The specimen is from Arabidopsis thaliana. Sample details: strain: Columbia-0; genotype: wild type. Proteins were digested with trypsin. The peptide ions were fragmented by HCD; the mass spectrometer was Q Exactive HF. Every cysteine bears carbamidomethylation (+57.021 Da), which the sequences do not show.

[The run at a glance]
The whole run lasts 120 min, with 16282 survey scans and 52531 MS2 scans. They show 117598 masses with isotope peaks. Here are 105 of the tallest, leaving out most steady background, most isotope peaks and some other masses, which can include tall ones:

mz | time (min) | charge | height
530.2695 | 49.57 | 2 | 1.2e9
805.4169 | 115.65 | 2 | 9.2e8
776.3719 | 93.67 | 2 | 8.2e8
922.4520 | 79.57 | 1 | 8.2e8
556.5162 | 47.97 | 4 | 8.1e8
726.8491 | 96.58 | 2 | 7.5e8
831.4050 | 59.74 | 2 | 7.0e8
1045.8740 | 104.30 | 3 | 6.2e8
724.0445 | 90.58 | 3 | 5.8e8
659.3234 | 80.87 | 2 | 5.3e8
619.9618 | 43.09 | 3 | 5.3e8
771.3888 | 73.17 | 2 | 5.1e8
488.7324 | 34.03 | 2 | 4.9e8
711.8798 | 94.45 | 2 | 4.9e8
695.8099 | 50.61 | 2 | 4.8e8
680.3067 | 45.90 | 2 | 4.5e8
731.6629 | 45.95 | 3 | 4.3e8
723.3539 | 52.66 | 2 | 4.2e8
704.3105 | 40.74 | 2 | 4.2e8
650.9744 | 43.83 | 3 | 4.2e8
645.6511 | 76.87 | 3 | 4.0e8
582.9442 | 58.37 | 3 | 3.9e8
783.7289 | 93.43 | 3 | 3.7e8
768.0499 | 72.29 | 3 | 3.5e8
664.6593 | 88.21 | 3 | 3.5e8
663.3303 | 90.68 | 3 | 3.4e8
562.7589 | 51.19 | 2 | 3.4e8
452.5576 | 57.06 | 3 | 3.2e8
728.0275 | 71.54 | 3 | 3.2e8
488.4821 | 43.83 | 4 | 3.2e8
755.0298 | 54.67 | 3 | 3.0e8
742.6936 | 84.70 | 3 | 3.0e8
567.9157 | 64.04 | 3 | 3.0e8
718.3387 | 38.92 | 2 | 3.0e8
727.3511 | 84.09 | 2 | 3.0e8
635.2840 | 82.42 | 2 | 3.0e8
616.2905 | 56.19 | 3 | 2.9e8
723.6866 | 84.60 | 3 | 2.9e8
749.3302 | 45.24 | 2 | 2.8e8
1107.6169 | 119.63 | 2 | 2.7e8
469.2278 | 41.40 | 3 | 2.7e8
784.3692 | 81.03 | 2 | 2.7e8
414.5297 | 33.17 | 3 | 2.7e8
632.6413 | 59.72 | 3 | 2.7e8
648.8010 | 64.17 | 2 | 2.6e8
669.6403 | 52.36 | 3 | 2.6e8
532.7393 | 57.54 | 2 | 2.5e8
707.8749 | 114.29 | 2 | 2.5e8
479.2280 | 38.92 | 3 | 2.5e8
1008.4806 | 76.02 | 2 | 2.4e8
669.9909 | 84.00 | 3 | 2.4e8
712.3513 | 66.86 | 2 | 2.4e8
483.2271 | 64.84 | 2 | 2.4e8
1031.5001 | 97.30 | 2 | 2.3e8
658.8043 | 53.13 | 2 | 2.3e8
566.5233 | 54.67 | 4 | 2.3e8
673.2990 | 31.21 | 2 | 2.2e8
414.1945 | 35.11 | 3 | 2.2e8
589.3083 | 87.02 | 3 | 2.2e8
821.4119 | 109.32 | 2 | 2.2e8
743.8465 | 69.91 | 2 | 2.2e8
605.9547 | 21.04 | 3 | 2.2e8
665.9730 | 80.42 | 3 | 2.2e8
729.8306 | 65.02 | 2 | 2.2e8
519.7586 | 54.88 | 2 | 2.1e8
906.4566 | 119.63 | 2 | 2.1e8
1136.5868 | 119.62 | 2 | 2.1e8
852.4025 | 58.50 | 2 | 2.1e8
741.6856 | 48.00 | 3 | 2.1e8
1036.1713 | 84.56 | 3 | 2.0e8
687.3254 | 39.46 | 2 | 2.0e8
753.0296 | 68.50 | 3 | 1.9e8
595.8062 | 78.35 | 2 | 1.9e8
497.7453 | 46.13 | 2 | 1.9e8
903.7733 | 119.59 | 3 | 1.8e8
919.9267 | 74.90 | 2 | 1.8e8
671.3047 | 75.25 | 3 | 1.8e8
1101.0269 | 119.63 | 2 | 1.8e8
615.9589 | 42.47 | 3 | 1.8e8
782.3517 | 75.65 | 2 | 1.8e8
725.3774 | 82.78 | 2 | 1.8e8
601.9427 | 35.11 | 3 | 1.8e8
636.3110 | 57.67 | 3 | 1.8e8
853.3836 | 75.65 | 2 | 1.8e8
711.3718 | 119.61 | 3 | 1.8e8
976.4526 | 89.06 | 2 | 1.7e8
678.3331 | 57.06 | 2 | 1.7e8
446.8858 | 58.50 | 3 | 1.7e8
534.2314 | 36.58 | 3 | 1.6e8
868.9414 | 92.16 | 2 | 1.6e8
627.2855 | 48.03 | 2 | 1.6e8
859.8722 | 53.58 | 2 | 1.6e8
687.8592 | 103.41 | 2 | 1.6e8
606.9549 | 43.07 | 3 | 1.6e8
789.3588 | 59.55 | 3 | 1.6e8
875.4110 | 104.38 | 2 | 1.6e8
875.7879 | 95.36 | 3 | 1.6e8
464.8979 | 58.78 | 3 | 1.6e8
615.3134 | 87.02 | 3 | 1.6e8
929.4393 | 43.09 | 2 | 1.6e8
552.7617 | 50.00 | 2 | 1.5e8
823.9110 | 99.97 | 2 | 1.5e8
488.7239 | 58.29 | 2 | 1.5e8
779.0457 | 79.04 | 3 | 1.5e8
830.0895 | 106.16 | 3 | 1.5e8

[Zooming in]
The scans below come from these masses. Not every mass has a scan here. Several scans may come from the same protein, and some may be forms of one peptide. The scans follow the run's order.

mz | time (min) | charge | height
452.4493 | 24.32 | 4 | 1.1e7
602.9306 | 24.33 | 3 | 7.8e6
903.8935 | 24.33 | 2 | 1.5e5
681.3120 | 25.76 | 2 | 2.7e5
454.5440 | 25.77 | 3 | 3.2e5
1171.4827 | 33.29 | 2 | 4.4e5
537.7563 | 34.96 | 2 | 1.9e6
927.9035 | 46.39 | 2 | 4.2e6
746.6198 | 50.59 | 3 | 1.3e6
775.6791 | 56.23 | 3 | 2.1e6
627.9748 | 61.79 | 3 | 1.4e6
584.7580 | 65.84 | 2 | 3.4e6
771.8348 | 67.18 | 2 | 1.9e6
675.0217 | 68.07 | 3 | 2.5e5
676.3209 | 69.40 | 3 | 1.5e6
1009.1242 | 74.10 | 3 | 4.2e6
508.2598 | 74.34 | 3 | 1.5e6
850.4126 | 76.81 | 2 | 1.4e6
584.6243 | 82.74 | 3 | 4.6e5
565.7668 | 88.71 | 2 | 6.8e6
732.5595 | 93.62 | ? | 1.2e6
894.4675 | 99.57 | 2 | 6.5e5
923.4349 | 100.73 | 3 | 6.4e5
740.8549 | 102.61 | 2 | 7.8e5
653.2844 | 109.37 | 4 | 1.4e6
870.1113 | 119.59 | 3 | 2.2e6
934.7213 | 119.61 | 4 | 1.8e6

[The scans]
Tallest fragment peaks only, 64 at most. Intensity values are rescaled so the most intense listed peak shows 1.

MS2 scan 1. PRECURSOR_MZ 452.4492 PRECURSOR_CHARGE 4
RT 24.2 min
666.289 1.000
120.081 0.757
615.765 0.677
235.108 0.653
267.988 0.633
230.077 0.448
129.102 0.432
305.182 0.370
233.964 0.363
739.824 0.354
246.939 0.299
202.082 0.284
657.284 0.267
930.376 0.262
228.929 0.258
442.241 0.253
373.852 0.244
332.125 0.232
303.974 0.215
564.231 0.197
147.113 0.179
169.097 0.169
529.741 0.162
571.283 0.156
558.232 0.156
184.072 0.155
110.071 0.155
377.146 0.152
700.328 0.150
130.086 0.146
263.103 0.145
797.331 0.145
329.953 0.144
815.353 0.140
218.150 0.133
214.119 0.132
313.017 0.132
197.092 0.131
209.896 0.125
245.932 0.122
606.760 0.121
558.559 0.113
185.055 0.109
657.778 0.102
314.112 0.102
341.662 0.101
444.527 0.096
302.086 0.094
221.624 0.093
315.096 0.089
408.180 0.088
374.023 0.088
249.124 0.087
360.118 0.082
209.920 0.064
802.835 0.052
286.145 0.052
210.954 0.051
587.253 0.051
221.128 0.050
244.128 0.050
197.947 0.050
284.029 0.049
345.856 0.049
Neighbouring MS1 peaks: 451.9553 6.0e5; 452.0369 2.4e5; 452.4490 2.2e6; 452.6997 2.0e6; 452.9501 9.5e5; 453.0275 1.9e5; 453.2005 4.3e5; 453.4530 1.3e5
Best match: VNDFTGDKDDEEHSAK, confident, 99%
Peak assignments:
666.289 1.000 <y12++>
120.081 0.757 <imm F>
615.765 0.677 <y11++>
235.108 0.653 <int DF-CO>
267.988 0.633 <none>
230.077 0.448 <int ND>
129.102 0.432 <y1-H2O>
305.182 0.370 <y3>
233.964 0.363 <none>
739.824 0.354 <y13++>
246.939 0.299 <none>
202.082 0.284 <int ND-CO>
657.284 0.267 <y12-H2O++>
930.376 0.262 <y8>
228.929 0.258 <none>
442.241 0.253 <y4>
373.852 0.244 <none>
332.125 0.232 <none>
303.974 0.215 <none>
564.231 0.197 <none>
147.113 0.179 <y1>
169.097 0.169 <none>
529.741 0.162 <y9++>
571.283 0.156 <y5>
558.232 0.156 <none>
184.072 0.155 <none>
110.071 0.155 <imm H>
377.146 0.152 <int NDF>
700.328 0.150 <y6>
130.086 0.146 <y1-NH3>
263.103 0.145 <int DF>
797.331 0.145 <y14++>
329.953 0.144 <none>
815.353 0.140 <y7>
218.150 0.133 <y2>
214.119 0.132 <b2>
313.017 0.132 <none>
197.092 0.131 <b2-NH3>
209.896 0.125 <none>
245.932 0.122 <none>
606.760 0.121 <y11-H2O++>
558.559 0.113 <none>
185.055 0.109 <none>
657.778 0.102 <y12-NH3++>
314.112 0.102 <none>
341.662 0.101 <y6-H2O++>
444.527 0.096 <y12+++>
302.086 0.094 <none>
221.624 0.093 <y4++>
315.096 0.089 <none>
408.180 0.088 <y7++>
374.023 0.088 <none>
249.124 0.087 <int FT>
360.118 0.082 <none>
209.920 0.064 <none>
802.835 0.052 <none>
286.145 0.052 <y5++>
210.954 0.051 <none>
587.253 0.051 <y10++>
221.128 0.050 <int FT-CO>
244.128 0.050 <int DK>
197.947 0.050 <none>
284.029 0.049 <none>
345.856 0.049 <none>

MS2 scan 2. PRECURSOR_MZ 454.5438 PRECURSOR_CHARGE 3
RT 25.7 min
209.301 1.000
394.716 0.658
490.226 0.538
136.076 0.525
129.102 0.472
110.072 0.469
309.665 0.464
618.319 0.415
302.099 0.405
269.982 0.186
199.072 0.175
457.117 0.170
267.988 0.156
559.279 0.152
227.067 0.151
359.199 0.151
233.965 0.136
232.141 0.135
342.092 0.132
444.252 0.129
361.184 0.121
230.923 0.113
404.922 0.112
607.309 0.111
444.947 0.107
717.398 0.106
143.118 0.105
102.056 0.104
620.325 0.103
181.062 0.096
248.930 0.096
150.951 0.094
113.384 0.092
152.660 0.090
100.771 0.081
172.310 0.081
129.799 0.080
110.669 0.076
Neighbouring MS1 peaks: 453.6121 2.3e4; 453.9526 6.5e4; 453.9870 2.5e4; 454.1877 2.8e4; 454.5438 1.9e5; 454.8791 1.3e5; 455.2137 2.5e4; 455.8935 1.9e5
Best match: EDDDVAVKEEGR, confident, 99%
Peak assignments:
209.301 1.000 <none>
394.716 0.658 <y7++>
490.226 0.538 <y4>
136.076 0.525 <none>
129.102 0.472 <none>
110.072 0.469 <none>
309.665 0.464 <y5++>
618.319 0.415 <y5>
302.099 0.405 <none>
269.982 0.186 <none>
199.072 0.175 <none>
457.117 0.170 <b4-H2O>
267.988 0.156 <none>
559.279 0.152 <y10++>
227.067 0.151 <b2-H2O>
359.199 0.151 <y6++>
233.965 0.136 <none>
232.141 0.135 <y2>
342.092 0.132 <b3-H2O>
444.252 0.129 <y8++>
361.184 0.121 <y3>
230.923 0.113 <none>
404.922 0.112 <none>
607.309 0.111 <none>
444.947 0.107 <none>
717.398 0.106 <none>
143.118 0.105 <none>
102.056 0.104 <a1>
620.325 0.103 <none>
181.062 0.096 <none>
248.930 0.096 <none>
150.951 0.094 <none>
113.384 0.092 <none>
152.660 0.090 <none>
100.771 0.081 <none>
172.310 0.081 <none>
129.799 0.080 <none>
110.669 0.076 <none>

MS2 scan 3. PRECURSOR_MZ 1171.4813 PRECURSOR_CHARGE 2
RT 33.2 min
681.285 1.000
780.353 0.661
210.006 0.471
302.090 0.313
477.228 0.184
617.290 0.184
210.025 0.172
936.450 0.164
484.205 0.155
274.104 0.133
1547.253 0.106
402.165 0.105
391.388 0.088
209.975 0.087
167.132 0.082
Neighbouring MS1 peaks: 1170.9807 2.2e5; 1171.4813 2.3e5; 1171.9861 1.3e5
Best match: EVSGEQCEEDNQGVVGM(ox)DQSK isolated at M+1, possible, 60%
Peak assignments:
681.285 1.000 <y6>
780.353 0.661 <y7>
210.006 0.471 <none>
302.090 0.313 <none>
477.228 0.184 <y4>
617.290 0.184 <y6-CH4SO>
210.025 0.172 <none>
936.450 0.164 <y9>
484.205 0.155 <b5-H2O>
274.104 0.133 <int SGE>
1547.253 0.106 <none>
402.165 0.105 <int SGEQ>
391.388 0.088 <none>
209.975 0.087 <none>
167.132 0.082 <none>

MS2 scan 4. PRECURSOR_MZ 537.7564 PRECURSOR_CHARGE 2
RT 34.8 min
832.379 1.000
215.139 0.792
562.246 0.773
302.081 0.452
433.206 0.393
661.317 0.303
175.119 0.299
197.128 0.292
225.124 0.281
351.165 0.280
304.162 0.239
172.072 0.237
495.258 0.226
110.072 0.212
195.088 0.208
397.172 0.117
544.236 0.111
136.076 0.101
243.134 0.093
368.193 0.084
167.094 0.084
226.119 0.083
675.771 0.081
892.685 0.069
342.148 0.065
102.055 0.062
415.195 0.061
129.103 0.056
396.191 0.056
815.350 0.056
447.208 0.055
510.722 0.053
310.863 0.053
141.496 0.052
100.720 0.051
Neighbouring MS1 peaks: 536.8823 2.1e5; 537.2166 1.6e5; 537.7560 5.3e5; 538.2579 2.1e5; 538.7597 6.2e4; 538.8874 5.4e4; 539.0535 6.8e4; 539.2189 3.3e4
Best match: ELGNVEEER, confident, 99%
Peak assignments:
832.379 1.000 <y7>
215.139 0.792 <a2>
562.246 0.773 <y4>
302.081 0.452 <none>
433.206 0.393 <y3>
661.317 0.303 <y5>
175.119 0.299 <y1>
197.128 0.292 <none>
225.124 0.281 <b2-H2O>
351.165 0.280 <none>
304.162 0.239 <y2>
172.072 0.237 <int GN>
495.258 0.226 <b5-H2O>
110.072 0.212 <none>
195.088 0.208 <none>
397.172 0.117 <b4-NH3>
544.236 0.111 <y4-H2O>
136.076 0.101 <none>
243.134 0.093 <b2>
368.193 0.084 <none>
167.094 0.084 <none>
226.119 0.083 <none>
675.771 0.081 <none>
892.685 0.069 <none>
342.148 0.065 <none>
102.055 0.062 <a1>
415.195 0.061 <y3-H2O>
129.103 0.056 <none>
396.191 0.056 <b4-H2O>
815.350 0.056 <y7-NH3>
447.208 0.055 <none>
510.722 0.053 <none>
310.863 0.053 <none>
141.496 0.052 <none>
100.720 0.051 <none>

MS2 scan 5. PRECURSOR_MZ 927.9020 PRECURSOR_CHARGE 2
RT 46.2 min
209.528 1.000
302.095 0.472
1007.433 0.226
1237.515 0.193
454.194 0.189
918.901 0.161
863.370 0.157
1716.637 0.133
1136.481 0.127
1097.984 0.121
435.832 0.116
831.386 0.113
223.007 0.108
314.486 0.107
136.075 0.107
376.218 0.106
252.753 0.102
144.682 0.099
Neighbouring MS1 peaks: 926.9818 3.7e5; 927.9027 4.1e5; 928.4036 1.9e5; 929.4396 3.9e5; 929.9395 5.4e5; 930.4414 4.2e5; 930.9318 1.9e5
Best match: QLNDFTEGSADDEQSAK, probable, 90%
Peak assignments:
209.528 1.000 <none>
302.095 0.472 <none>
1007.433 0.226 <y10>
1237.515 0.193 <y12>
454.194 0.189 <b4-NH3>
918.901 0.161 <precursor-H2O++>
863.370 0.157 <y8>
1716.637 0.133 <none>
1136.481 0.127 <y11>
1097.984 0.121 <none>
435.832 0.116 <none>
831.386 0.113 <none>
223.007 0.108 <none>
314.486 0.107 <none>
136.075 0.107 <none>
376.218 0.106 <none>
252.753 0.102 <none>
144.682 0.099 <none>

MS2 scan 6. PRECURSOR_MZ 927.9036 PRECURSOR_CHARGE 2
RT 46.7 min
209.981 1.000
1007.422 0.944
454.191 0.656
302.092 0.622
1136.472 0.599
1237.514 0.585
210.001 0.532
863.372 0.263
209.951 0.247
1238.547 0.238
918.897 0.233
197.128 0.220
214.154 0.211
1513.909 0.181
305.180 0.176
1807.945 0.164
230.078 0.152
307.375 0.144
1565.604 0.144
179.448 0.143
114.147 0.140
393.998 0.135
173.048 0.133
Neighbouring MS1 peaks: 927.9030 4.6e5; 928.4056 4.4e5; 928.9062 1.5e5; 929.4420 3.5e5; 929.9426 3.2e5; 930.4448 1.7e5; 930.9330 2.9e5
The same precursor as scan 5. The peaks in common include that scan's y8, y10, y11 and y12.
Best match: QLNDFTEGSADDEQSAK, probable, 90%
Peak assignments:
209.981 1.000 <none>
1007.422 0.944 <y10>
454.191 0.656 <b4-NH3>
302.092 0.622 <none>
1136.472 0.599 <y11>
1237.514 0.585 <y12>
210.001 0.532 <none>
863.372 0.263 <y8>
209.951 0.247 <none>
1238.547 0.238 <none>
918.897 0.233 <precursor-H2O++>
197.128 0.220 <none>
214.154 0.211 <a2>
1513.909 0.181 <none>
305.180 0.176 <y3>
1807.945 0.164 <none>
230.078 0.152 <int ND>
307.375 0.144 <none>
1565.604 0.144 <none>
179.448 0.143 <none>
114.147 0.140 <none>
393.998 0.135 <none>
173.048 0.133 <none>

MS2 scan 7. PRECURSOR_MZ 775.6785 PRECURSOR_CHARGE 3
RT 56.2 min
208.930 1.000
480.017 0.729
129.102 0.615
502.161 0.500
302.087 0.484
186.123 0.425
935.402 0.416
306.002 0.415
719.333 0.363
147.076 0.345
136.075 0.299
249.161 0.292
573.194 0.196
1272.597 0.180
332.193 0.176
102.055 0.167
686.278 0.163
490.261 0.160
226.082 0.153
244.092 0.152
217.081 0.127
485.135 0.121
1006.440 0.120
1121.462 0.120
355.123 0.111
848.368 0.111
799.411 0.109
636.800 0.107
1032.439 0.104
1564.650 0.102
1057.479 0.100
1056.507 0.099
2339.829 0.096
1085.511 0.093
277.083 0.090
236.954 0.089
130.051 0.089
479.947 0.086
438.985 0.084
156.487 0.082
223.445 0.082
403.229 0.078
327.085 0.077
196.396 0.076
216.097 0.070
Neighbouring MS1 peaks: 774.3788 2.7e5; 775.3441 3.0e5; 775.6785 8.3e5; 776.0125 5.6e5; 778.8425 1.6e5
Best match: ENEM(ox)AIEKLEDASENDSAGKQ isolated at M+1, confident, 99%
Peak assignments:
208.930 1.000 <none>
480.017 0.729 <none>
129.102 0.615 <none>
502.161 0.500 <b4-H2O>
302.087 0.484 <none>
186.123 0.425 <none>
935.402 0.416 <y9>
306.002 0.415 <none>
719.333 0.363 <y7>
147.076 0.345 <y1>
136.075 0.299 <none>
249.161 0.292 <none>
573.194 0.196 <b5-H2O>
1272.597 0.180 <none>
332.193 0.176 <y3>
102.055 0.167 <a1>
686.278 0.163 <b6-H2O>
490.261 0.160 <y5>
226.082 0.153 <b2-H2O>
244.092 0.152 <b2>
217.081 0.127 <none>
485.135 0.121 <none>
1006.440 0.120 <y10>
1121.462 0.120 <y11>
355.123 0.111 <b3-H2O>
848.368 0.111 <y8>
799.411 0.109 <none>
636.800 0.107 <none>
1032.439 0.104 <y19-NH3++>
1564.650 0.102 <none>
1057.479 0.100 <b9-NH3>
1056.507 0.099 <b9-H2O>
2339.829 0.096 <none>
1085.511 0.093 <none>
277.083 0.090 <none>
236.954 0.089 <none>
130.051 0.089 <y1-NH3>
479.947 0.086 <none>
438.985 0.084 <none>
156.487 0.082 <none>
223.445 0.082 <none>
403.229 0.078 <y4>
327.085 0.077 <none>
196.396 0.076 <none>
216.097 0.070 <a2>

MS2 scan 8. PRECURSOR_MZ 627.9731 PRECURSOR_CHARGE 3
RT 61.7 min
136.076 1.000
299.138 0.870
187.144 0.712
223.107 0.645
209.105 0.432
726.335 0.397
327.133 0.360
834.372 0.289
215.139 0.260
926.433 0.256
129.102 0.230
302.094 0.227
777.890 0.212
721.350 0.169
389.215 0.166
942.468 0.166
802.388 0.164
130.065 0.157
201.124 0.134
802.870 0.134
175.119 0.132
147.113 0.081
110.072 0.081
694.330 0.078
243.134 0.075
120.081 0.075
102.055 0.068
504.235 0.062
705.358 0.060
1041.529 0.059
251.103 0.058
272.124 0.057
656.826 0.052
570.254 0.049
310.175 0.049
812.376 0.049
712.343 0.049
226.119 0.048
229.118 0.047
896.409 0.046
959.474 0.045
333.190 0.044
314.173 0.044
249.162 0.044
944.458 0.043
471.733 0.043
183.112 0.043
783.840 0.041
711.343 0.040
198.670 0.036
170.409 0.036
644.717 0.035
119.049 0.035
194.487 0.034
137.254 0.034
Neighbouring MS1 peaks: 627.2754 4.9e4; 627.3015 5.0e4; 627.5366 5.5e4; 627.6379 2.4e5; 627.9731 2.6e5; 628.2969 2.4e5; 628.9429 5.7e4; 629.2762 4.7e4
Best match: YYIEAAEVHTSIDAGNK isolated at M+1, confident, 99%
Peak assignments:
136.076 1.000 <imm Y>
299.138 0.870 <a2>
187.144 0.712 <none>
223.107 0.645 <none>
209.105 0.432 <none>
726.335 0.397 <none>
327.133 0.360 <b2>
834.372 0.289 <none>
215.139 0.260 <none>
926.433 0.256 <none>
129.102 0.230 <y1-H2O>
302.094 0.227 <none>
777.890 0.212 <y15++>
721.350 0.169 <y14++>
389.215 0.166 <y4>
942.468 0.166 <y9>
802.388 0.164 <none>
130.065 0.157 <none>
201.124 0.134 <none>
802.870 0.134 <none>
175.119 0.132 <none>
147.113 0.081 <y1>
110.072 0.081 <imm H>
694.330 0.078 <none>
243.134 0.075 <none>
120.081 0.075 <none>
102.055 0.068 <imm E>
504.235 0.062 <y5>
705.358 0.060 <none>
1041.529 0.059 <y10>
251.103 0.058 <none>
272.124 0.057 <int EAA>
656.826 0.052 <y13++>
570.254 0.049 <none>
310.175 0.049 <none>
812.376 0.049 <none>
712.343 0.049 <y14-H2O++>
226.119 0.048 <none>
229.118 0.047 <none>
896.409 0.046 <none>
959.474 0.045 <none>
333.190 0.044 <none>
314.173 0.044 <int IEA>
249.162 0.044 <none>
944.458 0.043 <none>
471.733 0.043 <y9++>
183.112 0.043 <none>
783.840 0.041 <none>
711.343 0.040 <b6>
198.670 0.036 <none>
170.409 0.036 <none>
644.717 0.035 <none>
119.049 0.035 <none>
194.487 0.034 <none>
137.254 0.034 <none>

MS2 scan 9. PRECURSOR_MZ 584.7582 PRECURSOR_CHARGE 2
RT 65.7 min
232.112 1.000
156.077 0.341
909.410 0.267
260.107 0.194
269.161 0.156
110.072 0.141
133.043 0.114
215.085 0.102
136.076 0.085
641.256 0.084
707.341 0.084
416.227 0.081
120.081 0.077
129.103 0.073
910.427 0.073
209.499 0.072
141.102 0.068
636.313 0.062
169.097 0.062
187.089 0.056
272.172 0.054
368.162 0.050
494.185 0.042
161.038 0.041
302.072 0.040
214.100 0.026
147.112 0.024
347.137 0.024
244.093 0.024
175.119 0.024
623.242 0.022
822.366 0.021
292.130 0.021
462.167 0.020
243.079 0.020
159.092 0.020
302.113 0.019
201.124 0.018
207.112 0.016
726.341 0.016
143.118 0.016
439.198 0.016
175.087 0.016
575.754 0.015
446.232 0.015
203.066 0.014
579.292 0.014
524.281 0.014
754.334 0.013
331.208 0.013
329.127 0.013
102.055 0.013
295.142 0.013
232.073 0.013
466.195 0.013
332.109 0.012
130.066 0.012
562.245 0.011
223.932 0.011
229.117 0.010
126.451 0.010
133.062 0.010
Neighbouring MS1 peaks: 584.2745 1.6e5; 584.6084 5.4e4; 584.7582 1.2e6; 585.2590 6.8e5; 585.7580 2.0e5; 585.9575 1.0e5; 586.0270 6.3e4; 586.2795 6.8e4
Best match: CVSDAGYFIH, confident, 99%
Peak assignments:
232.112 1.000 <a2>
156.077 0.341 <y1>
909.410 0.267 <y8>
260.107 0.194 <b2>
269.161 0.156 <y2>
110.072 0.141 <imm H>
133.043 0.114 <a1>
215.085 0.102 <none>
136.076 0.085 <imm Y>
641.256 0.084 <none>
707.341 0.084 <none>
416.227 0.081 <y3>
120.081 0.077 <imm F>
129.103 0.073 <none>
910.427 0.073 <none>
209.499 0.072 <none>
141.102 0.068 <none>
636.313 0.062 <y5>
169.097 0.062 <none>
187.089 0.056 <none>
272.172 0.054 <none>
368.162 0.050 <int GYF>
494.185 0.042 <none>
161.038 0.041 <none>
302.072 0.040 <none>
214.100 0.026 <none>
147.112 0.024 <none>
347.137 0.024 <b3>
244.093 0.024 <int DAG>
175.119 0.024 <none>
623.242 0.022 <none>
822.366 0.021 <none>
292.130 0.021 <int AGY>
462.167 0.020 <b4>
243.079 0.020 <none>
159.092 0.020 <none>
302.113 0.019 <none>
201.124 0.018 <none>
207.112 0.016 <none>
726.341 0.016 <none>
143.118 0.016 <none>
439.198 0.016 <int AGYF>
175.087 0.016 <none>
575.754 0.015 <precursor-H2O++>
446.232 0.015 <none>
203.066 0.014 <int SD>
579.292 0.014 <y4>
524.281 0.014 <none>
754.334 0.013 <none>
331.208 0.013 <none>
329.127 0.013 <b3-H2O>
102.055 0.013 <none>
295.142 0.013 <none>
232.073 0.013 <none>
466.195 0.013 <none>
332.109 0.012 <none>
130.066 0.012 <none>
562.245 0.011 <none>
223.932 0.011 <none>
229.117 0.010 <none>
126.451 0.010 <none>
133.062 0.010 <none>

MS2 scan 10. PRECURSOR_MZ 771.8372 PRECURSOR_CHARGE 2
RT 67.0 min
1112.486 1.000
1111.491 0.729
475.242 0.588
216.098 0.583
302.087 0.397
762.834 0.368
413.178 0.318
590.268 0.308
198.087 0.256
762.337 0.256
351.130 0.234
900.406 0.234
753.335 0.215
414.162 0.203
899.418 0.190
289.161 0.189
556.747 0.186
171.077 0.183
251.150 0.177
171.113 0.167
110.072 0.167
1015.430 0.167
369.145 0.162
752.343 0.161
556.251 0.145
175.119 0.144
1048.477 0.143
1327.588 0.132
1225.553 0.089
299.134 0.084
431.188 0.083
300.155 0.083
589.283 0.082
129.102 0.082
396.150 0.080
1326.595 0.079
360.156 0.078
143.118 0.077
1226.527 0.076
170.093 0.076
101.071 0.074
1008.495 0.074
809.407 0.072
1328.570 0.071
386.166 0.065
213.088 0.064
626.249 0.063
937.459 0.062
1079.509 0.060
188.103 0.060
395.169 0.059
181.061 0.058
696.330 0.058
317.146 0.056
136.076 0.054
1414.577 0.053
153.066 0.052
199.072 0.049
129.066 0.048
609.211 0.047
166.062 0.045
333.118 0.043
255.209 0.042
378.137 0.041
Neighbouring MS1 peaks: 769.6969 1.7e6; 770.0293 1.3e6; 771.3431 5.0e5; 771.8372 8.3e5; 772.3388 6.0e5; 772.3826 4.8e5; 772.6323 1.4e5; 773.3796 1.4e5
Best match: QSTNPDFYN(deam)WNR, confident, 98%
Peak assignments:
1112.486 1.000 <y8>
1111.491 0.729 <none>
475.242 0.588 <y3>
216.098 0.583 <b2>
302.087 0.397 <none>
762.834 0.368 <precursor-H2O++>
413.178 0.318 <b4-H2O>
590.268 0.308 <y4>
198.087 0.256 <b2-H2O>
762.337 0.256 <none>
351.130 0.234 <none>
900.406 0.234 <y6>
753.335 0.215 <y5>
414.162 0.203 <b4-NH3>
899.418 0.190 <none>
289.161 0.189 <y2>
556.747 0.186 <y8++>
171.077 0.183 <none>
251.150 0.177 <none>
171.113 0.167 <none>
110.072 0.167 <none>
1015.430 0.167 <y7>
369.145 0.162 <none>
752.343 0.161 <none>
556.251 0.145 <none>
175.119 0.144 <y1>
1048.477 0.143 <none>
1327.588 0.132 <y10>
1225.553 0.089 <none>
299.134 0.084 <b3-H2O>
431.188 0.083 <b4>
300.155 0.083 <none>
589.283 0.082 <none>
129.102 0.082 <none>
396.150 0.080 <none>
1326.595 0.079 <none>
360.156 0.078 <int PDF>
143.118 0.077 <none>
1226.527 0.076 <y9>
170.093 0.076 <none>
101.071 0.074 <a1>
1008.495 0.074 <none>
809.407 0.072 <none>
1328.570 0.071 <none>
386.166 0.065 <none>
213.088 0.064 <int PD>
626.249 0.063 <b6-NH3>
937.459 0.062 <none>
1079.509 0.060 <none>
188.103 0.060 <a2>
395.169 0.059 <none>
181.061 0.058 <none>
696.330 0.058 <none>
317.146 0.056 <b3>
136.076 0.054 <imm Y>
1414.577 0.053 <none>
153.066 0.052 <none>
199.072 0.049 <b2-NH3>
129.066 0.048 <none>
609.211 0.047 <none>
166.062 0.045 <none>
333.118 0.043 <none>
255.209 0.042 <none>
378.137 0.041 <none>

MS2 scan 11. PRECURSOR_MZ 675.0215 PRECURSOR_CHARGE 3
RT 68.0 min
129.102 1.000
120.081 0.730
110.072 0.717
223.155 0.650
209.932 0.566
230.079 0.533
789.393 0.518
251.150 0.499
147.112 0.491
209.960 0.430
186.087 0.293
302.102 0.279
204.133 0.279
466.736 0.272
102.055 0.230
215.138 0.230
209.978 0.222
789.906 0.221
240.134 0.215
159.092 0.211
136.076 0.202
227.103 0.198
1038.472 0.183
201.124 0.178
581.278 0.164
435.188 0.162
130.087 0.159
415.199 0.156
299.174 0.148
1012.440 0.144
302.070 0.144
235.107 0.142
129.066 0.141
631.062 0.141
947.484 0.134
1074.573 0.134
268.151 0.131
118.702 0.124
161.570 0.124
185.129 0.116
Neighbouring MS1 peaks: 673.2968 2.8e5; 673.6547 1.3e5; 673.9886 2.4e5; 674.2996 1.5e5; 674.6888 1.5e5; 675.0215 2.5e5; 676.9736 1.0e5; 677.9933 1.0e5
Best match: unknown

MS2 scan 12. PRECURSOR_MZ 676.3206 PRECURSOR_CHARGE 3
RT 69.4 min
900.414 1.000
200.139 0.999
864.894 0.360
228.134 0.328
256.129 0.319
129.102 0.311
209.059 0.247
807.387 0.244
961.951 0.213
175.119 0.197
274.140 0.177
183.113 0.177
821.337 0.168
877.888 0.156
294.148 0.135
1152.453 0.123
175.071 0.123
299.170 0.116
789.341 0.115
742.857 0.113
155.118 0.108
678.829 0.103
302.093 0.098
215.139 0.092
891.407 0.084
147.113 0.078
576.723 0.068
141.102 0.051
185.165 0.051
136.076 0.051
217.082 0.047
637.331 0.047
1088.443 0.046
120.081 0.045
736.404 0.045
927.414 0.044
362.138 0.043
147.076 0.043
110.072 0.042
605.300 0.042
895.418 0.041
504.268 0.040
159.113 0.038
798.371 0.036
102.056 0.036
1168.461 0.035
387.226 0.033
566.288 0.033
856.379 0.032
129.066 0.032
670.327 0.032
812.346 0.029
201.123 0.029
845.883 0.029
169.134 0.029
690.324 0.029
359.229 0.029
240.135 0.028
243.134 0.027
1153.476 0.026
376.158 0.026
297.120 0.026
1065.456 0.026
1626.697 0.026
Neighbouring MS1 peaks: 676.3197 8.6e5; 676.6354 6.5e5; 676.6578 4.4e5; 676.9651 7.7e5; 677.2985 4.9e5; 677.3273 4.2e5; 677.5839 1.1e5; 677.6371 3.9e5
Best match: NLADEQFSDRDVAYIDR, confident, 99%
Peak assignments:
900.414 1.000 <y15++>
200.139 0.999 <a2>
864.894 0.360 <y14++>
228.134 0.328 <b2>
256.129 0.319 <none>
129.102 0.311 <none>
209.059 0.247 <none>
807.387 0.244 <y13++>
961.951 0.213 <none>
175.119 0.197 <y1>
274.140 0.177 <none>
183.113 0.177 <none>
821.337 0.168 <none>
877.888 0.156 <none>
294.148 0.135 <none>
1152.453 0.123 <none>
175.071 0.123 <none>
299.170 0.116 <b3>
789.341 0.115 <none>
742.857 0.113 <y12++>
155.118 0.108 <none>
678.829 0.103 <y11++>
302.093 0.098 <none>
215.139 0.092 <none>
891.407 0.084 <y15-H2O++>
147.113 0.078 <none>
576.723 0.068 <none>
141.102 0.051 <none>
185.165 0.051 <none>
136.076 0.051 <imm Y>
217.082 0.047 <none>
637.331 0.047 <y5>
1088.443 0.046 <none>
120.081 0.045 <imm F>
736.404 0.045 <y6>
927.414 0.044 <none>
362.138 0.043 <none>
147.076 0.043 <none>
110.072 0.042 <none>
605.300 0.042 <y10++>
895.418 0.041 <none>
504.268 0.040 <y8++>
159.113 0.038 <none>
798.371 0.036 <y13-H2O++>
102.056 0.036 <imm E>
1168.461 0.035 <none>
387.226 0.033 <none>
566.288 0.033 <y4>
856.379 0.032 <y14-NH3++>
129.066 0.032 <none>
670.327 0.032 <precursor-H2O+++>
812.346 0.029 <none>
201.123 0.029 <none>
845.883 0.029 <none>
169.134 0.029 <none>
690.324 0.029 <none>
359.229 0.029 <none>
240.135 0.028 <none>
243.134 0.027 <none>
1153.476 0.026 <none>
376.158 0.026 <none>
297.120 0.026 <none>
1065.456 0.026 <none>
1626.697 0.026 <none>

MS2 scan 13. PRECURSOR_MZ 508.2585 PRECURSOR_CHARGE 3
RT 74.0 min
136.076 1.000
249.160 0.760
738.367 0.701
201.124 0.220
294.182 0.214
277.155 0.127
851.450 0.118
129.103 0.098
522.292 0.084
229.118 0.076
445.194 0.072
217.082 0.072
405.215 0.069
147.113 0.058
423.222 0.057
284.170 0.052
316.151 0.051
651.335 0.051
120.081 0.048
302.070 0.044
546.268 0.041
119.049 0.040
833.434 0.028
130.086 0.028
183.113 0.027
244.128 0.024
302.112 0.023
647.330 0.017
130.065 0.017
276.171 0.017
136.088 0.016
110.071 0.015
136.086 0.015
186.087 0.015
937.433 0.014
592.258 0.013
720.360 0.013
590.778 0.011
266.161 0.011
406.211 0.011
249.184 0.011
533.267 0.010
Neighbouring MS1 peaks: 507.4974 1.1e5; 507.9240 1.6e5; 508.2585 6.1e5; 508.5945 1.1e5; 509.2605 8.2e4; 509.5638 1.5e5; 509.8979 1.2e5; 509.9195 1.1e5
Best match: no confident match

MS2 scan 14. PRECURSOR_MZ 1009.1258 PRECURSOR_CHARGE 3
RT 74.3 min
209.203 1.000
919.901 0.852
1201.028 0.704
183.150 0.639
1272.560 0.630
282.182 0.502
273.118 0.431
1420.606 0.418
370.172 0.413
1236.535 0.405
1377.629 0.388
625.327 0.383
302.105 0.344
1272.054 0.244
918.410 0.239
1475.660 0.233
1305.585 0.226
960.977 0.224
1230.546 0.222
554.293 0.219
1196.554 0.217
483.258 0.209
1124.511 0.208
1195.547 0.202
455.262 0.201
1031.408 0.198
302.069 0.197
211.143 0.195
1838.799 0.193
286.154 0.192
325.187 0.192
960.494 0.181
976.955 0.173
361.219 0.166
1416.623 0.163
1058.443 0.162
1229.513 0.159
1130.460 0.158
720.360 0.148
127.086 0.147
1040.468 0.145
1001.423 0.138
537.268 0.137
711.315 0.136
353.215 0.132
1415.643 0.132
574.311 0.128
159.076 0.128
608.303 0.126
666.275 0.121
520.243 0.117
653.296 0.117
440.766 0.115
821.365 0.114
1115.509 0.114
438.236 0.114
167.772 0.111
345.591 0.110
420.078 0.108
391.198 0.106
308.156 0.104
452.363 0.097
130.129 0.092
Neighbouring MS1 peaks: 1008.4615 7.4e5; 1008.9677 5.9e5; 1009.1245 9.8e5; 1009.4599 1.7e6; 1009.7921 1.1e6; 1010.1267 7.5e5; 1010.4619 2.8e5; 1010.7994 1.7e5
Best match: SANPIAAGDINYPTGYN(deam)GHAGSEFGSDVSR, probable, 90%
Peak assignments:
209.203 1.000 <none>
919.901 0.852 <y18++>
1201.028 0.704 <y23++>
183.150 0.639 <none>
1272.560 0.630 <y25++ iso1>
282.182 0.502 <int PIA>
273.118 0.431 <b3>
1420.606 0.418 <y14>
370.172 0.413 <b4>
1236.535 0.405 <y24++>
1377.629 0.388 <none>
625.327 0.383 <b7>
302.105 0.344 <none>
1272.054 0.244 <y25++>
918.410 0.239 <none>
1475.660 0.233 <none>
1305.585 0.226 <y13>
960.977 0.224 <none>
1230.546 0.222 <y12-H2O>
554.293 0.219 <b6>
1196.554 0.217 <none>
483.258 0.209 <b5>
1124.511 0.208 <none>
1195.547 0.202 <none>
455.262 0.201 <a5>
1031.408 0.198 <none>
302.069 0.197 <none>
211.143 0.195 <none>
1838.799 0.193 <y18>
286.154 0.192 <none>
325.187 0.192 <int NPI>
960.494 0.181 <none>
976.955 0.173 <none>
361.219 0.166 <y3>
1416.623 0.163 <none>
1058.443 0.162 <y20++>
1229.513 0.159 <none>
1130.460 0.158 <none>
720.360 0.148 <none>
127.086 0.147 <none>
1040.468 0.145 <y10>
1001.423 0.138 <y19++>
537.268 0.137 <b6-NH3>
711.315 0.136 <none>
353.215 0.132 <int PIAA>
1415.643 0.132 <none>
574.311 0.128 <none>
159.076 0.128 <b2>
608.303 0.126 <b7-NH3>
666.275 0.121 <none>
520.243 0.117 <none>
653.296 0.117 <y13++>
440.766 0.115 <none>
821.365 0.114 <none>
1115.509 0.114 <none>
438.236 0.114 <none>
167.772 0.111 <none>
345.591 0.110 <none>
420.078 0.108 <none>
391.198 0.106 <int INY>
308.156 0.104 <none>
452.363 0.097 <none>
130.129 0.092 <none>

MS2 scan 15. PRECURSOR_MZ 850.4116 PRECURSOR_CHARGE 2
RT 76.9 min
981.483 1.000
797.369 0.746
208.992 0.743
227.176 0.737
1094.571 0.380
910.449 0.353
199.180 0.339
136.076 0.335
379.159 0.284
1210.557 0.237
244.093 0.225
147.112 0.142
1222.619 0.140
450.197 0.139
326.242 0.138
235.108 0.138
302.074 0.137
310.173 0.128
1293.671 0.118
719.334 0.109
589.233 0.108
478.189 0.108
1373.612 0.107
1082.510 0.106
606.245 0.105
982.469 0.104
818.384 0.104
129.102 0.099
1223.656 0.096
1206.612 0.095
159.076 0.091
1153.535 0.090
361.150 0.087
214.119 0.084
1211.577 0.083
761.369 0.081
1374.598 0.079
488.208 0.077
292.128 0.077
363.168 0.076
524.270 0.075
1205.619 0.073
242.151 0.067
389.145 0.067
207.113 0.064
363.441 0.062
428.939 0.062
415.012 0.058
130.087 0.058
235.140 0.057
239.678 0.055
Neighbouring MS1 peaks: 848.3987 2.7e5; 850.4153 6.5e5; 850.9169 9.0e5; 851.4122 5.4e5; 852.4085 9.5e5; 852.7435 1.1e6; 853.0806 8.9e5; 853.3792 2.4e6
Best match: GN(deam)AYAQIAIGTDDVYK, confident, 98%
Peak assignments:
981.483 1.000 <y9>
797.369 0.746 <y7>
208.992 0.743 <none>
227.176 0.737 <none>
1094.571 0.380 <y10>
910.449 0.353 <y8>
199.180 0.339 <none>
136.076 0.335 <imm Y>
379.159 0.284 <none>
1210.557 0.237 <none>
244.093 0.225 <b3>
147.112 0.142 <y1>
1222.619 0.140 <y11>
450.197 0.139 <a5>
326.242 0.138 <none>
235.108 0.138 <int AY>
302.074 0.137 <none>
310.173 0.128 <y2>
1293.671 0.118 <y12>
719.334 0.109 <b7>
589.233 0.108 <b6-NH3>
478.189 0.108 <b5>
1373.612 0.107 <b14-NH3>
1082.510 0.106 <none>
606.245 0.105 <b6>
982.469 0.104 <none>
818.384 0.104 <none>
129.102 0.099 <y1-H2O>
1223.656 0.096 <none>
1206.612 0.095 <y11-NH3 iso1>
159.076 0.091 <int GT>
1153.535 0.090 <none>
361.150 0.087 <none>
214.119 0.084 <none>
1211.577 0.083 <none>
761.369 0.081 <none>
1374.598 0.079 <none>
488.208 0.077 <none>
292.128 0.077 <none>
363.168 0.076 <int YAQ>
524.270 0.075 <y4>
1205.619 0.073 <y11-NH3>
242.151 0.067 <int QI>
389.145 0.067 <b4-H2O>
207.113 0.064 <int AY-CO>
363.441 0.062 <none>
428.939 0.062 <none>
415.012 0.058 <none>
130.087 0.058 <y1-NH3>
235.140 0.057 <none>
239.678 0.055 <none>

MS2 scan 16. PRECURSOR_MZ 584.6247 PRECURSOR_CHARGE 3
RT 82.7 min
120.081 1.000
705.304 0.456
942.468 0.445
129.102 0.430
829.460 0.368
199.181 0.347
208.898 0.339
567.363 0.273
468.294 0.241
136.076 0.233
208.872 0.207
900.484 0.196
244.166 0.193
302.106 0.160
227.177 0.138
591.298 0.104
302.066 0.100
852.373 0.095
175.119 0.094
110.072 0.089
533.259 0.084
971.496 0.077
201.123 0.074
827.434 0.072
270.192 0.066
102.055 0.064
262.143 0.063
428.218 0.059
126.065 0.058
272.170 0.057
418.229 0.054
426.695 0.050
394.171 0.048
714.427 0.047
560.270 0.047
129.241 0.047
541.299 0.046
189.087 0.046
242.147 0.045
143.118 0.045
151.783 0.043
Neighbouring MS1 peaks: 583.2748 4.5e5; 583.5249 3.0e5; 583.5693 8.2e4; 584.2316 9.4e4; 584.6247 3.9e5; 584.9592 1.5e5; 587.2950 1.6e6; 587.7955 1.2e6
Best match: IRPSLFDAFGDDSSPK, confident, 99%
Peak assignments:
120.081 1.000 <imm F>
705.304 0.456 <y7>
942.468 0.445 <none>
129.102 0.430 <y1-H2O>
829.460 0.368 <b7>
199.181 0.347 <none>
208.898 0.339 <none>
567.363 0.273 <b5>
468.294 0.241 <none>
136.076 0.233 <none>
208.872 0.207 <none>
900.484 0.196 <b8>
244.166 0.193 <y2>
302.106 0.160 <none>
227.177 0.138 <none>
591.298 0.104 <none>
302.066 0.100 <none>
852.373 0.095 <y8>
175.119 0.094 <b3-H2O++>
110.072 0.089 <none>
533.259 0.084 <y5>
971.496 0.077 <none>
201.123 0.074 <int SL>
827.434 0.072 <none>
270.192 0.066 <b2>
102.055 0.064 <none>
262.143 0.063 <none>
428.218 0.059 <none>
126.065 0.058 <none>
272.170 0.057 <none>
418.229 0.054 <y4>
426.695 0.050 <y8++>
394.171 0.048 <none>
714.427 0.047 <b6>
560.270 0.047 <int PSLFD>
129.241 0.047 <none>
541.299 0.046 <none>
189.087 0.046 <none>
242.147 0.045 <none>
143.118 0.045 <none>
151.783 0.043 <none>

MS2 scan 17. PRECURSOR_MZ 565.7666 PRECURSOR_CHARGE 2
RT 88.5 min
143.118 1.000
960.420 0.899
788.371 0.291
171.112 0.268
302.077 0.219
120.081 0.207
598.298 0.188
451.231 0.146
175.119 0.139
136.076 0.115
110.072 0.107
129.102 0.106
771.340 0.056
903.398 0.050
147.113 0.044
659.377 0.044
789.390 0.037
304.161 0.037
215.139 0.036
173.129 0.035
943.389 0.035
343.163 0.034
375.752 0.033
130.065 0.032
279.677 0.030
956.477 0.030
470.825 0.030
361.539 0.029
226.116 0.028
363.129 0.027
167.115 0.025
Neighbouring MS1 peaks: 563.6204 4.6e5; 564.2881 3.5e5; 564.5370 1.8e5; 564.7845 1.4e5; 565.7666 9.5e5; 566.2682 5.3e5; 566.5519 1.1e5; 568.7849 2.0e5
Best match: AVGDW(kyn)FFER, probable, 90%
Peak assignments:
143.118 1.000 <a2>
960.420 0.899 <y7>
788.371 0.291 <y5>
171.112 0.268 <b2>
302.077 0.219 <none>
120.081 0.207 <imm F>
598.298 0.188 <y4>
451.231 0.146 <y3>
175.119 0.139 <y1>
136.076 0.115 <none>
110.072 0.107 <none>
129.102 0.106 <none>
771.340 0.056 <y5-NH3>
903.398 0.050 <y6>
147.113 0.044 <none>
659.377 0.044 <none>
789.390 0.037 <none>
304.161 0.037 <y2>
215.139 0.036 <none>
173.129 0.035 <none>
943.389 0.035 <y7-NH3>
343.163 0.034 <b4>
375.752 0.033 <none>
130.065 0.032 <none>
279.677 0.030 <none>
956.477 0.030 <none>
470.825 0.030 <none>
361.539 0.029 <none>
226.116 0.028 <none>
363.129 0.027 <int GDW(kyn)>
167.115 0.025 <none>

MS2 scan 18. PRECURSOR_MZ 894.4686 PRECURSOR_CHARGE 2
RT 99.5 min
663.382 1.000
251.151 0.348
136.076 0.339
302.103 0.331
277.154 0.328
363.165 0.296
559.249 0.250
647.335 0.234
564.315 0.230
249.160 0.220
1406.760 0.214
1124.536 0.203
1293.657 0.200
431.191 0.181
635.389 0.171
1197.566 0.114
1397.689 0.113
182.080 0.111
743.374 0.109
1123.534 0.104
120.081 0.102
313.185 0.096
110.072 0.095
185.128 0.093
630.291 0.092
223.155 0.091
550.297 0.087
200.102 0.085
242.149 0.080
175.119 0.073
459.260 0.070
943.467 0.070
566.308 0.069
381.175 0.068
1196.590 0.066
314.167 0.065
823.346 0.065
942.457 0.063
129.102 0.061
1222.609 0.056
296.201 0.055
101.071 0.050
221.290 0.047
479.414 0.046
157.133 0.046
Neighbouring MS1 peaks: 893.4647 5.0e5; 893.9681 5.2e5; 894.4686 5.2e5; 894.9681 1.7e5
Best match: no reliable match

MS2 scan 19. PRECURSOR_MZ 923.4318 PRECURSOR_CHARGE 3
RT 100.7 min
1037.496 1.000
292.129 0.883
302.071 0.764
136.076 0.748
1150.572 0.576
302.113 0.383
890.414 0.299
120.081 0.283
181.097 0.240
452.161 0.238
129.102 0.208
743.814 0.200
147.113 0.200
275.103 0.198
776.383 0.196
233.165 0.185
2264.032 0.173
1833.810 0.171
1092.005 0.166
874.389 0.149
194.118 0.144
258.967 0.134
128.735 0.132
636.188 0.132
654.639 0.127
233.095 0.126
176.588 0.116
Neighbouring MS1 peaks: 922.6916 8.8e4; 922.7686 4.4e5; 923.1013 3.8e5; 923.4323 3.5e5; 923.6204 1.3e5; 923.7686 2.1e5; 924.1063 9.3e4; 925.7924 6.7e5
Best match: YQCPPGHYNDLASLIFNTNDDAIK isolated at M+2, likely, 75%; or YQCPPGHYN(deam)DLASLIFNTNDDAIK isolated at M+1, unlikely, 15%
The extra dalton could be deamidation or an isotope peak.
Peak assignments, assuming the first:
1037.496 1.000 <y9>
292.129 0.883 <b2>
302.071 0.764 <none>
136.076 0.748 <imm Y>
1150.572 0.576 <y10>
302.113 0.383 <none>
890.414 0.299 <y8>
120.081 0.283 <imm F>
181.097 0.240 <none>
452.161 0.238 <b3>
129.102 0.208 <y1-H2O>
743.814 0.200 <b13-NH3++>
147.113 0.200 <y1>
275.103 0.198 <b2-NH3>
776.383 0.196 <y7>
233.165 0.185 <none>
2264.032 0.173 <none>
1833.810 0.171 <none>
1092.005 0.166 <none>
874.389 0.149 <none>
194.118 0.144 <none>
258.967 0.134 <none>
128.735 0.132 <none>
636.188 0.132 <none>
654.639 0.127 <none>
233.095 0.126 <none>
176.588 0.116 <none>

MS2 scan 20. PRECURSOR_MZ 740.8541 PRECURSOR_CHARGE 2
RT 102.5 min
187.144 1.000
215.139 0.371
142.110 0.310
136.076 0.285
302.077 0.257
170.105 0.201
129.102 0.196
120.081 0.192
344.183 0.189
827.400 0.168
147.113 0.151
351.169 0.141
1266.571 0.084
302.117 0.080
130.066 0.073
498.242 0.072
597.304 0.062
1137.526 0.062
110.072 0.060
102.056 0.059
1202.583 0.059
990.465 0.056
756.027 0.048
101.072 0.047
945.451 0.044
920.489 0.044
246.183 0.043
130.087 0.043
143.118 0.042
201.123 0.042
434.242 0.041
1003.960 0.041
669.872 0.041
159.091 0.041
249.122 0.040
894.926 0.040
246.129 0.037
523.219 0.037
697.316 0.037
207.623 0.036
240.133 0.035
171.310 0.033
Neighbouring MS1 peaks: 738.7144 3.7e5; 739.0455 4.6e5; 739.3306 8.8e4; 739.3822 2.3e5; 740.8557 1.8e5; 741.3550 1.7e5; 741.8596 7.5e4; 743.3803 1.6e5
Best match: TIEFYTEVFGM(ox)K, confident, 99%
Peak assignments:
187.144 1.000 <a2>
215.139 0.371 <b2>
142.110 0.310 <none>
136.076 0.285 <imm Y>
302.077 0.257 <none>
170.105 0.201 <none>
129.102 0.196 <y1-H2O>
120.081 0.192 <imm F>
344.183 0.189 <b3>
827.400 0.168 <y7>
147.113 0.151 <y1>
351.169 0.141 <y3>
1266.571 0.084 <y10>
302.117 0.080 <none>
130.066 0.073 <none>
498.242 0.072 <y4>
597.304 0.062 <y5>
1137.526 0.062 <y9>
110.072 0.060 <none>
102.056 0.059 <imm E>
1202.583 0.059 <none>
990.465 0.056 <y8>
756.027 0.048 <none>
101.072 0.047 <none>
945.451 0.044 <none>
920.489 0.044 <none>
246.183 0.043 <none>
130.087 0.043 <y1-NH3>
143.118 0.042 <none>
201.123 0.042 <none>
434.242 0.041 <y4-CH4SO>
1003.960 0.041 <none>
669.872 0.041 <none>
159.091 0.041 <none>
249.122 0.040 <none>
894.926 0.040 <none>
246.129 0.037 <none>
523.219 0.037 <none>
697.316 0.037 <none>
207.623 0.036 <none>
240.133 0.035 <none>
171.310 0.033 <none>

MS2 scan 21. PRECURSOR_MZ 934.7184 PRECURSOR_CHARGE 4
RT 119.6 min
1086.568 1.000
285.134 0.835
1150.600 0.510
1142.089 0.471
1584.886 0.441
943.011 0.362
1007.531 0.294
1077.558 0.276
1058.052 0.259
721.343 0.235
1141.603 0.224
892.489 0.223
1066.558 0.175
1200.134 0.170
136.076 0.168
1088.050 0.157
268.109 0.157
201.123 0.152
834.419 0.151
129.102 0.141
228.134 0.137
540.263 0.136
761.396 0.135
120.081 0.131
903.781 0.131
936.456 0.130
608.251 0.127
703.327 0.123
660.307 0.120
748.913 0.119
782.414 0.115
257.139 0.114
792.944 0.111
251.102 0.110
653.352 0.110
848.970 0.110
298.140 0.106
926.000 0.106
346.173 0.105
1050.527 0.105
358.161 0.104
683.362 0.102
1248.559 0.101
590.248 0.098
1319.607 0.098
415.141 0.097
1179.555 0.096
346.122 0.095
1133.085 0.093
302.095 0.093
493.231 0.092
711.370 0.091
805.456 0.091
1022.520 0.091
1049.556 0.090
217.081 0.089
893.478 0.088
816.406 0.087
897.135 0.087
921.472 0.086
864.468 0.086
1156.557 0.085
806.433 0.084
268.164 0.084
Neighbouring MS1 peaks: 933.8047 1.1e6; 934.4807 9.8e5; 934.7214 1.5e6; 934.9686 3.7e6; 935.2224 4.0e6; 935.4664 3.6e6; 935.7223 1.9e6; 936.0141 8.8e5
Best match: YSIEDILSEESAVQGTETSSLTASLTQLVENHRK, confident, 99%
Peak assignments:
1086.568 1.000 <y20++>
285.134 0.835 <none>
1150.600 0.510 <y21++>
1142.089 0.471 <y21-NH3++>
1584.886 0.441 <none>
943.011 0.362 <y17++>
1007.531 0.294 <y18++>
1077.558 0.276 <y20-H2O++>
1058.052 0.259 <y19++>
721.343 0.235 <b6>
1141.603 0.224 <y21-H2O++>
892.489 0.223 <y16++>
1066.558 0.175 <none>
1200.134 0.170 <y22++>
136.076 0.168 <imm Y>
1088.050 0.157 <none>
268.109 0.157 <none>
201.123 0.152 <int SI>
834.419 0.151 <b7>
129.102 0.141 <y1-H2O>
228.134 0.137 <int VQ>
540.263 0.136 <none>
761.396 0.135 <none>
120.081 0.131 <none>
903.781 0.131 <none>
936.456 0.130 <none>
608.251 0.127 <b5>
703.327 0.123 <b6-H2O>
660.307 0.120 <none>
748.913 0.119 <y13++>
782.414 0.115 <none>
257.139 0.114 <none>
792.944 0.111 <none>
251.102 0.110 <b2>
653.352 0.110 <none>
848.970 0.110 <y15++>
298.140 0.106 <none>
926.000 0.106 <none>
346.173 0.105 <b3-H2O>
1050.527 0.105 <none>
358.161 0.104 <int IED>
683.362 0.102 <y5>
1248.559 0.101 <b11-H2O>
590.248 0.098 <b5-H2O>
1319.607 0.098 <b12-H2O>
415.141 0.097 <none>
1179.555 0.096 <b10>
346.122 0.095 <none>
1133.085 0.093 <none>
302.095 0.093 <none>
493.231 0.092 <b4>
711.370 0.091 <none>
805.456 0.091 <y14++>
1022.520 0.091 <none>
1049.556 0.090 <y19-NH3++>
217.081 0.089 <int SE>
893.478 0.088 <none>
816.406 0.087 <b7-H2O>
897.135 0.087 <none>
921.472 0.086 <none>
864.468 0.086 <none>
1156.557 0.085 <none>
806.433 0.084 <a7>
268.164 0.084 <none>

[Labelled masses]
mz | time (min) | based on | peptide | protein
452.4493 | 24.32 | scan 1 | VNDFTGDKDDEEHSAK | TSA1
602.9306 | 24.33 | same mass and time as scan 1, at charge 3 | VNDFTGDKDDEEHSAK | TSA1
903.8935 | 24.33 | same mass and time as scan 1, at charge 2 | VNDFTGDKDDEEHSAK | TSA1
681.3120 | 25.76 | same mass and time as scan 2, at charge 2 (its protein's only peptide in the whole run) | EDDDVAVKEEGR | ZIP2 (rests on one peptide)
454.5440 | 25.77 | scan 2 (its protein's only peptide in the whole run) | EDDDVAVKEEGR | ZIP2 (rests on one peptide)
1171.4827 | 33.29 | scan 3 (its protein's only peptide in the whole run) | EVSGEQCEEDNQGVVGM(ox)DQSK isolated at M+1 (uncertain) | PRLI-interacting factor A (A0A384LM88), if the peptide is right (rests on one peptide)
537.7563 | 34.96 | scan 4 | ELGNVEEER | STA1
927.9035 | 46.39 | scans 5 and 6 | QLNDFTEGSADDEQSAK | TSA1
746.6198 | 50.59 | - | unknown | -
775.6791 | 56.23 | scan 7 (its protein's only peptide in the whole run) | ENEM(ox)AIEKLEDASENDSAGKQ isolated at M+1 | PRLI-interacting factor A (A0A384LM88) (rests on one peptide)
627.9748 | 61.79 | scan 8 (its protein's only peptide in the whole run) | YYIEAAEVHTSIDAGNK isolated at M+1 | Spatacsin carboxy-terminus protein (F4JW20) (rests on one peptide)
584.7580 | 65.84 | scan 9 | CVSDAGYFIH | PAE11 (or a close relative)
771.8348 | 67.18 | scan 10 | QSTNPDFYN(deam)WNR | PAE11 (or a close relative)
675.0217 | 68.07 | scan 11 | unknown | -
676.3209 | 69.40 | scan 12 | NLADEQFSDRDVAYIDR | Protein kinase domain-containing protein (A0A5S9UQU0)
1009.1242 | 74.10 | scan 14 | SANPIAAGDINYPTGYN(deam)GHAGSEFGSDVSR | Protein kinase domain-containing protein (A0A5S9UQU0)
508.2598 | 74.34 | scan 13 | unknown | -
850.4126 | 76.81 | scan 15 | GN(deam)AYAQIAIGTDDVYK | GLX1 (or a close relative)
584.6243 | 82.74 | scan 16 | IRPSLFDAFGDDSSPK | AMC4
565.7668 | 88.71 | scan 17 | AVGDW(kyn)FFER | PAE11
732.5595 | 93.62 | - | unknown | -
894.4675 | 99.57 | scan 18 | unknown | -
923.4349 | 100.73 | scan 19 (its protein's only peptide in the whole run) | YQCPPGHYNDLASLIFNTNDDAIK isolated at M+2 (uncertain) | CLC-G (rests on one peptide)
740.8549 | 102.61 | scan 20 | TIEFYTEVFGM(ox)K | GLX1
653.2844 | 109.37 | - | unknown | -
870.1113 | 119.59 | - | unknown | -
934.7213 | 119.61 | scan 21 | YSIEDILSEESAVQGTETSSLTASLTQLVENHRK | TSA1

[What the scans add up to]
- Scans 1, 5, 6 and 21: 3 peptides of TSK-associating protein 1 (TSA1, F4ICX9). These scans cover residues 203-218, 355-371 and 512-545 of its 759 residues.
- Scans 9, 10 and 17: 3 peptides of Pectin acetylesterase 11 (PAE11, Q9FH82). These scans cover residues 104-115, 196-205 and 359-367 of its 391 residues. 2 of the peptides could also come from a close relative.
- Scans 12 and 14: 2 peptides of Protein kinase domain-containing protein (At1g16270, A0A5S9UQU0). These scans cover residues 75-104 and 758-774 of its 1147 residues.
- Scans 15 and 20: 2 peptides of Lactoylglutathione lyase GLX1 (GLX1, O65398). These scans cover residues 31-42 and 214-229 of its 283 residues. 1 of the peptides could also come from a close relative.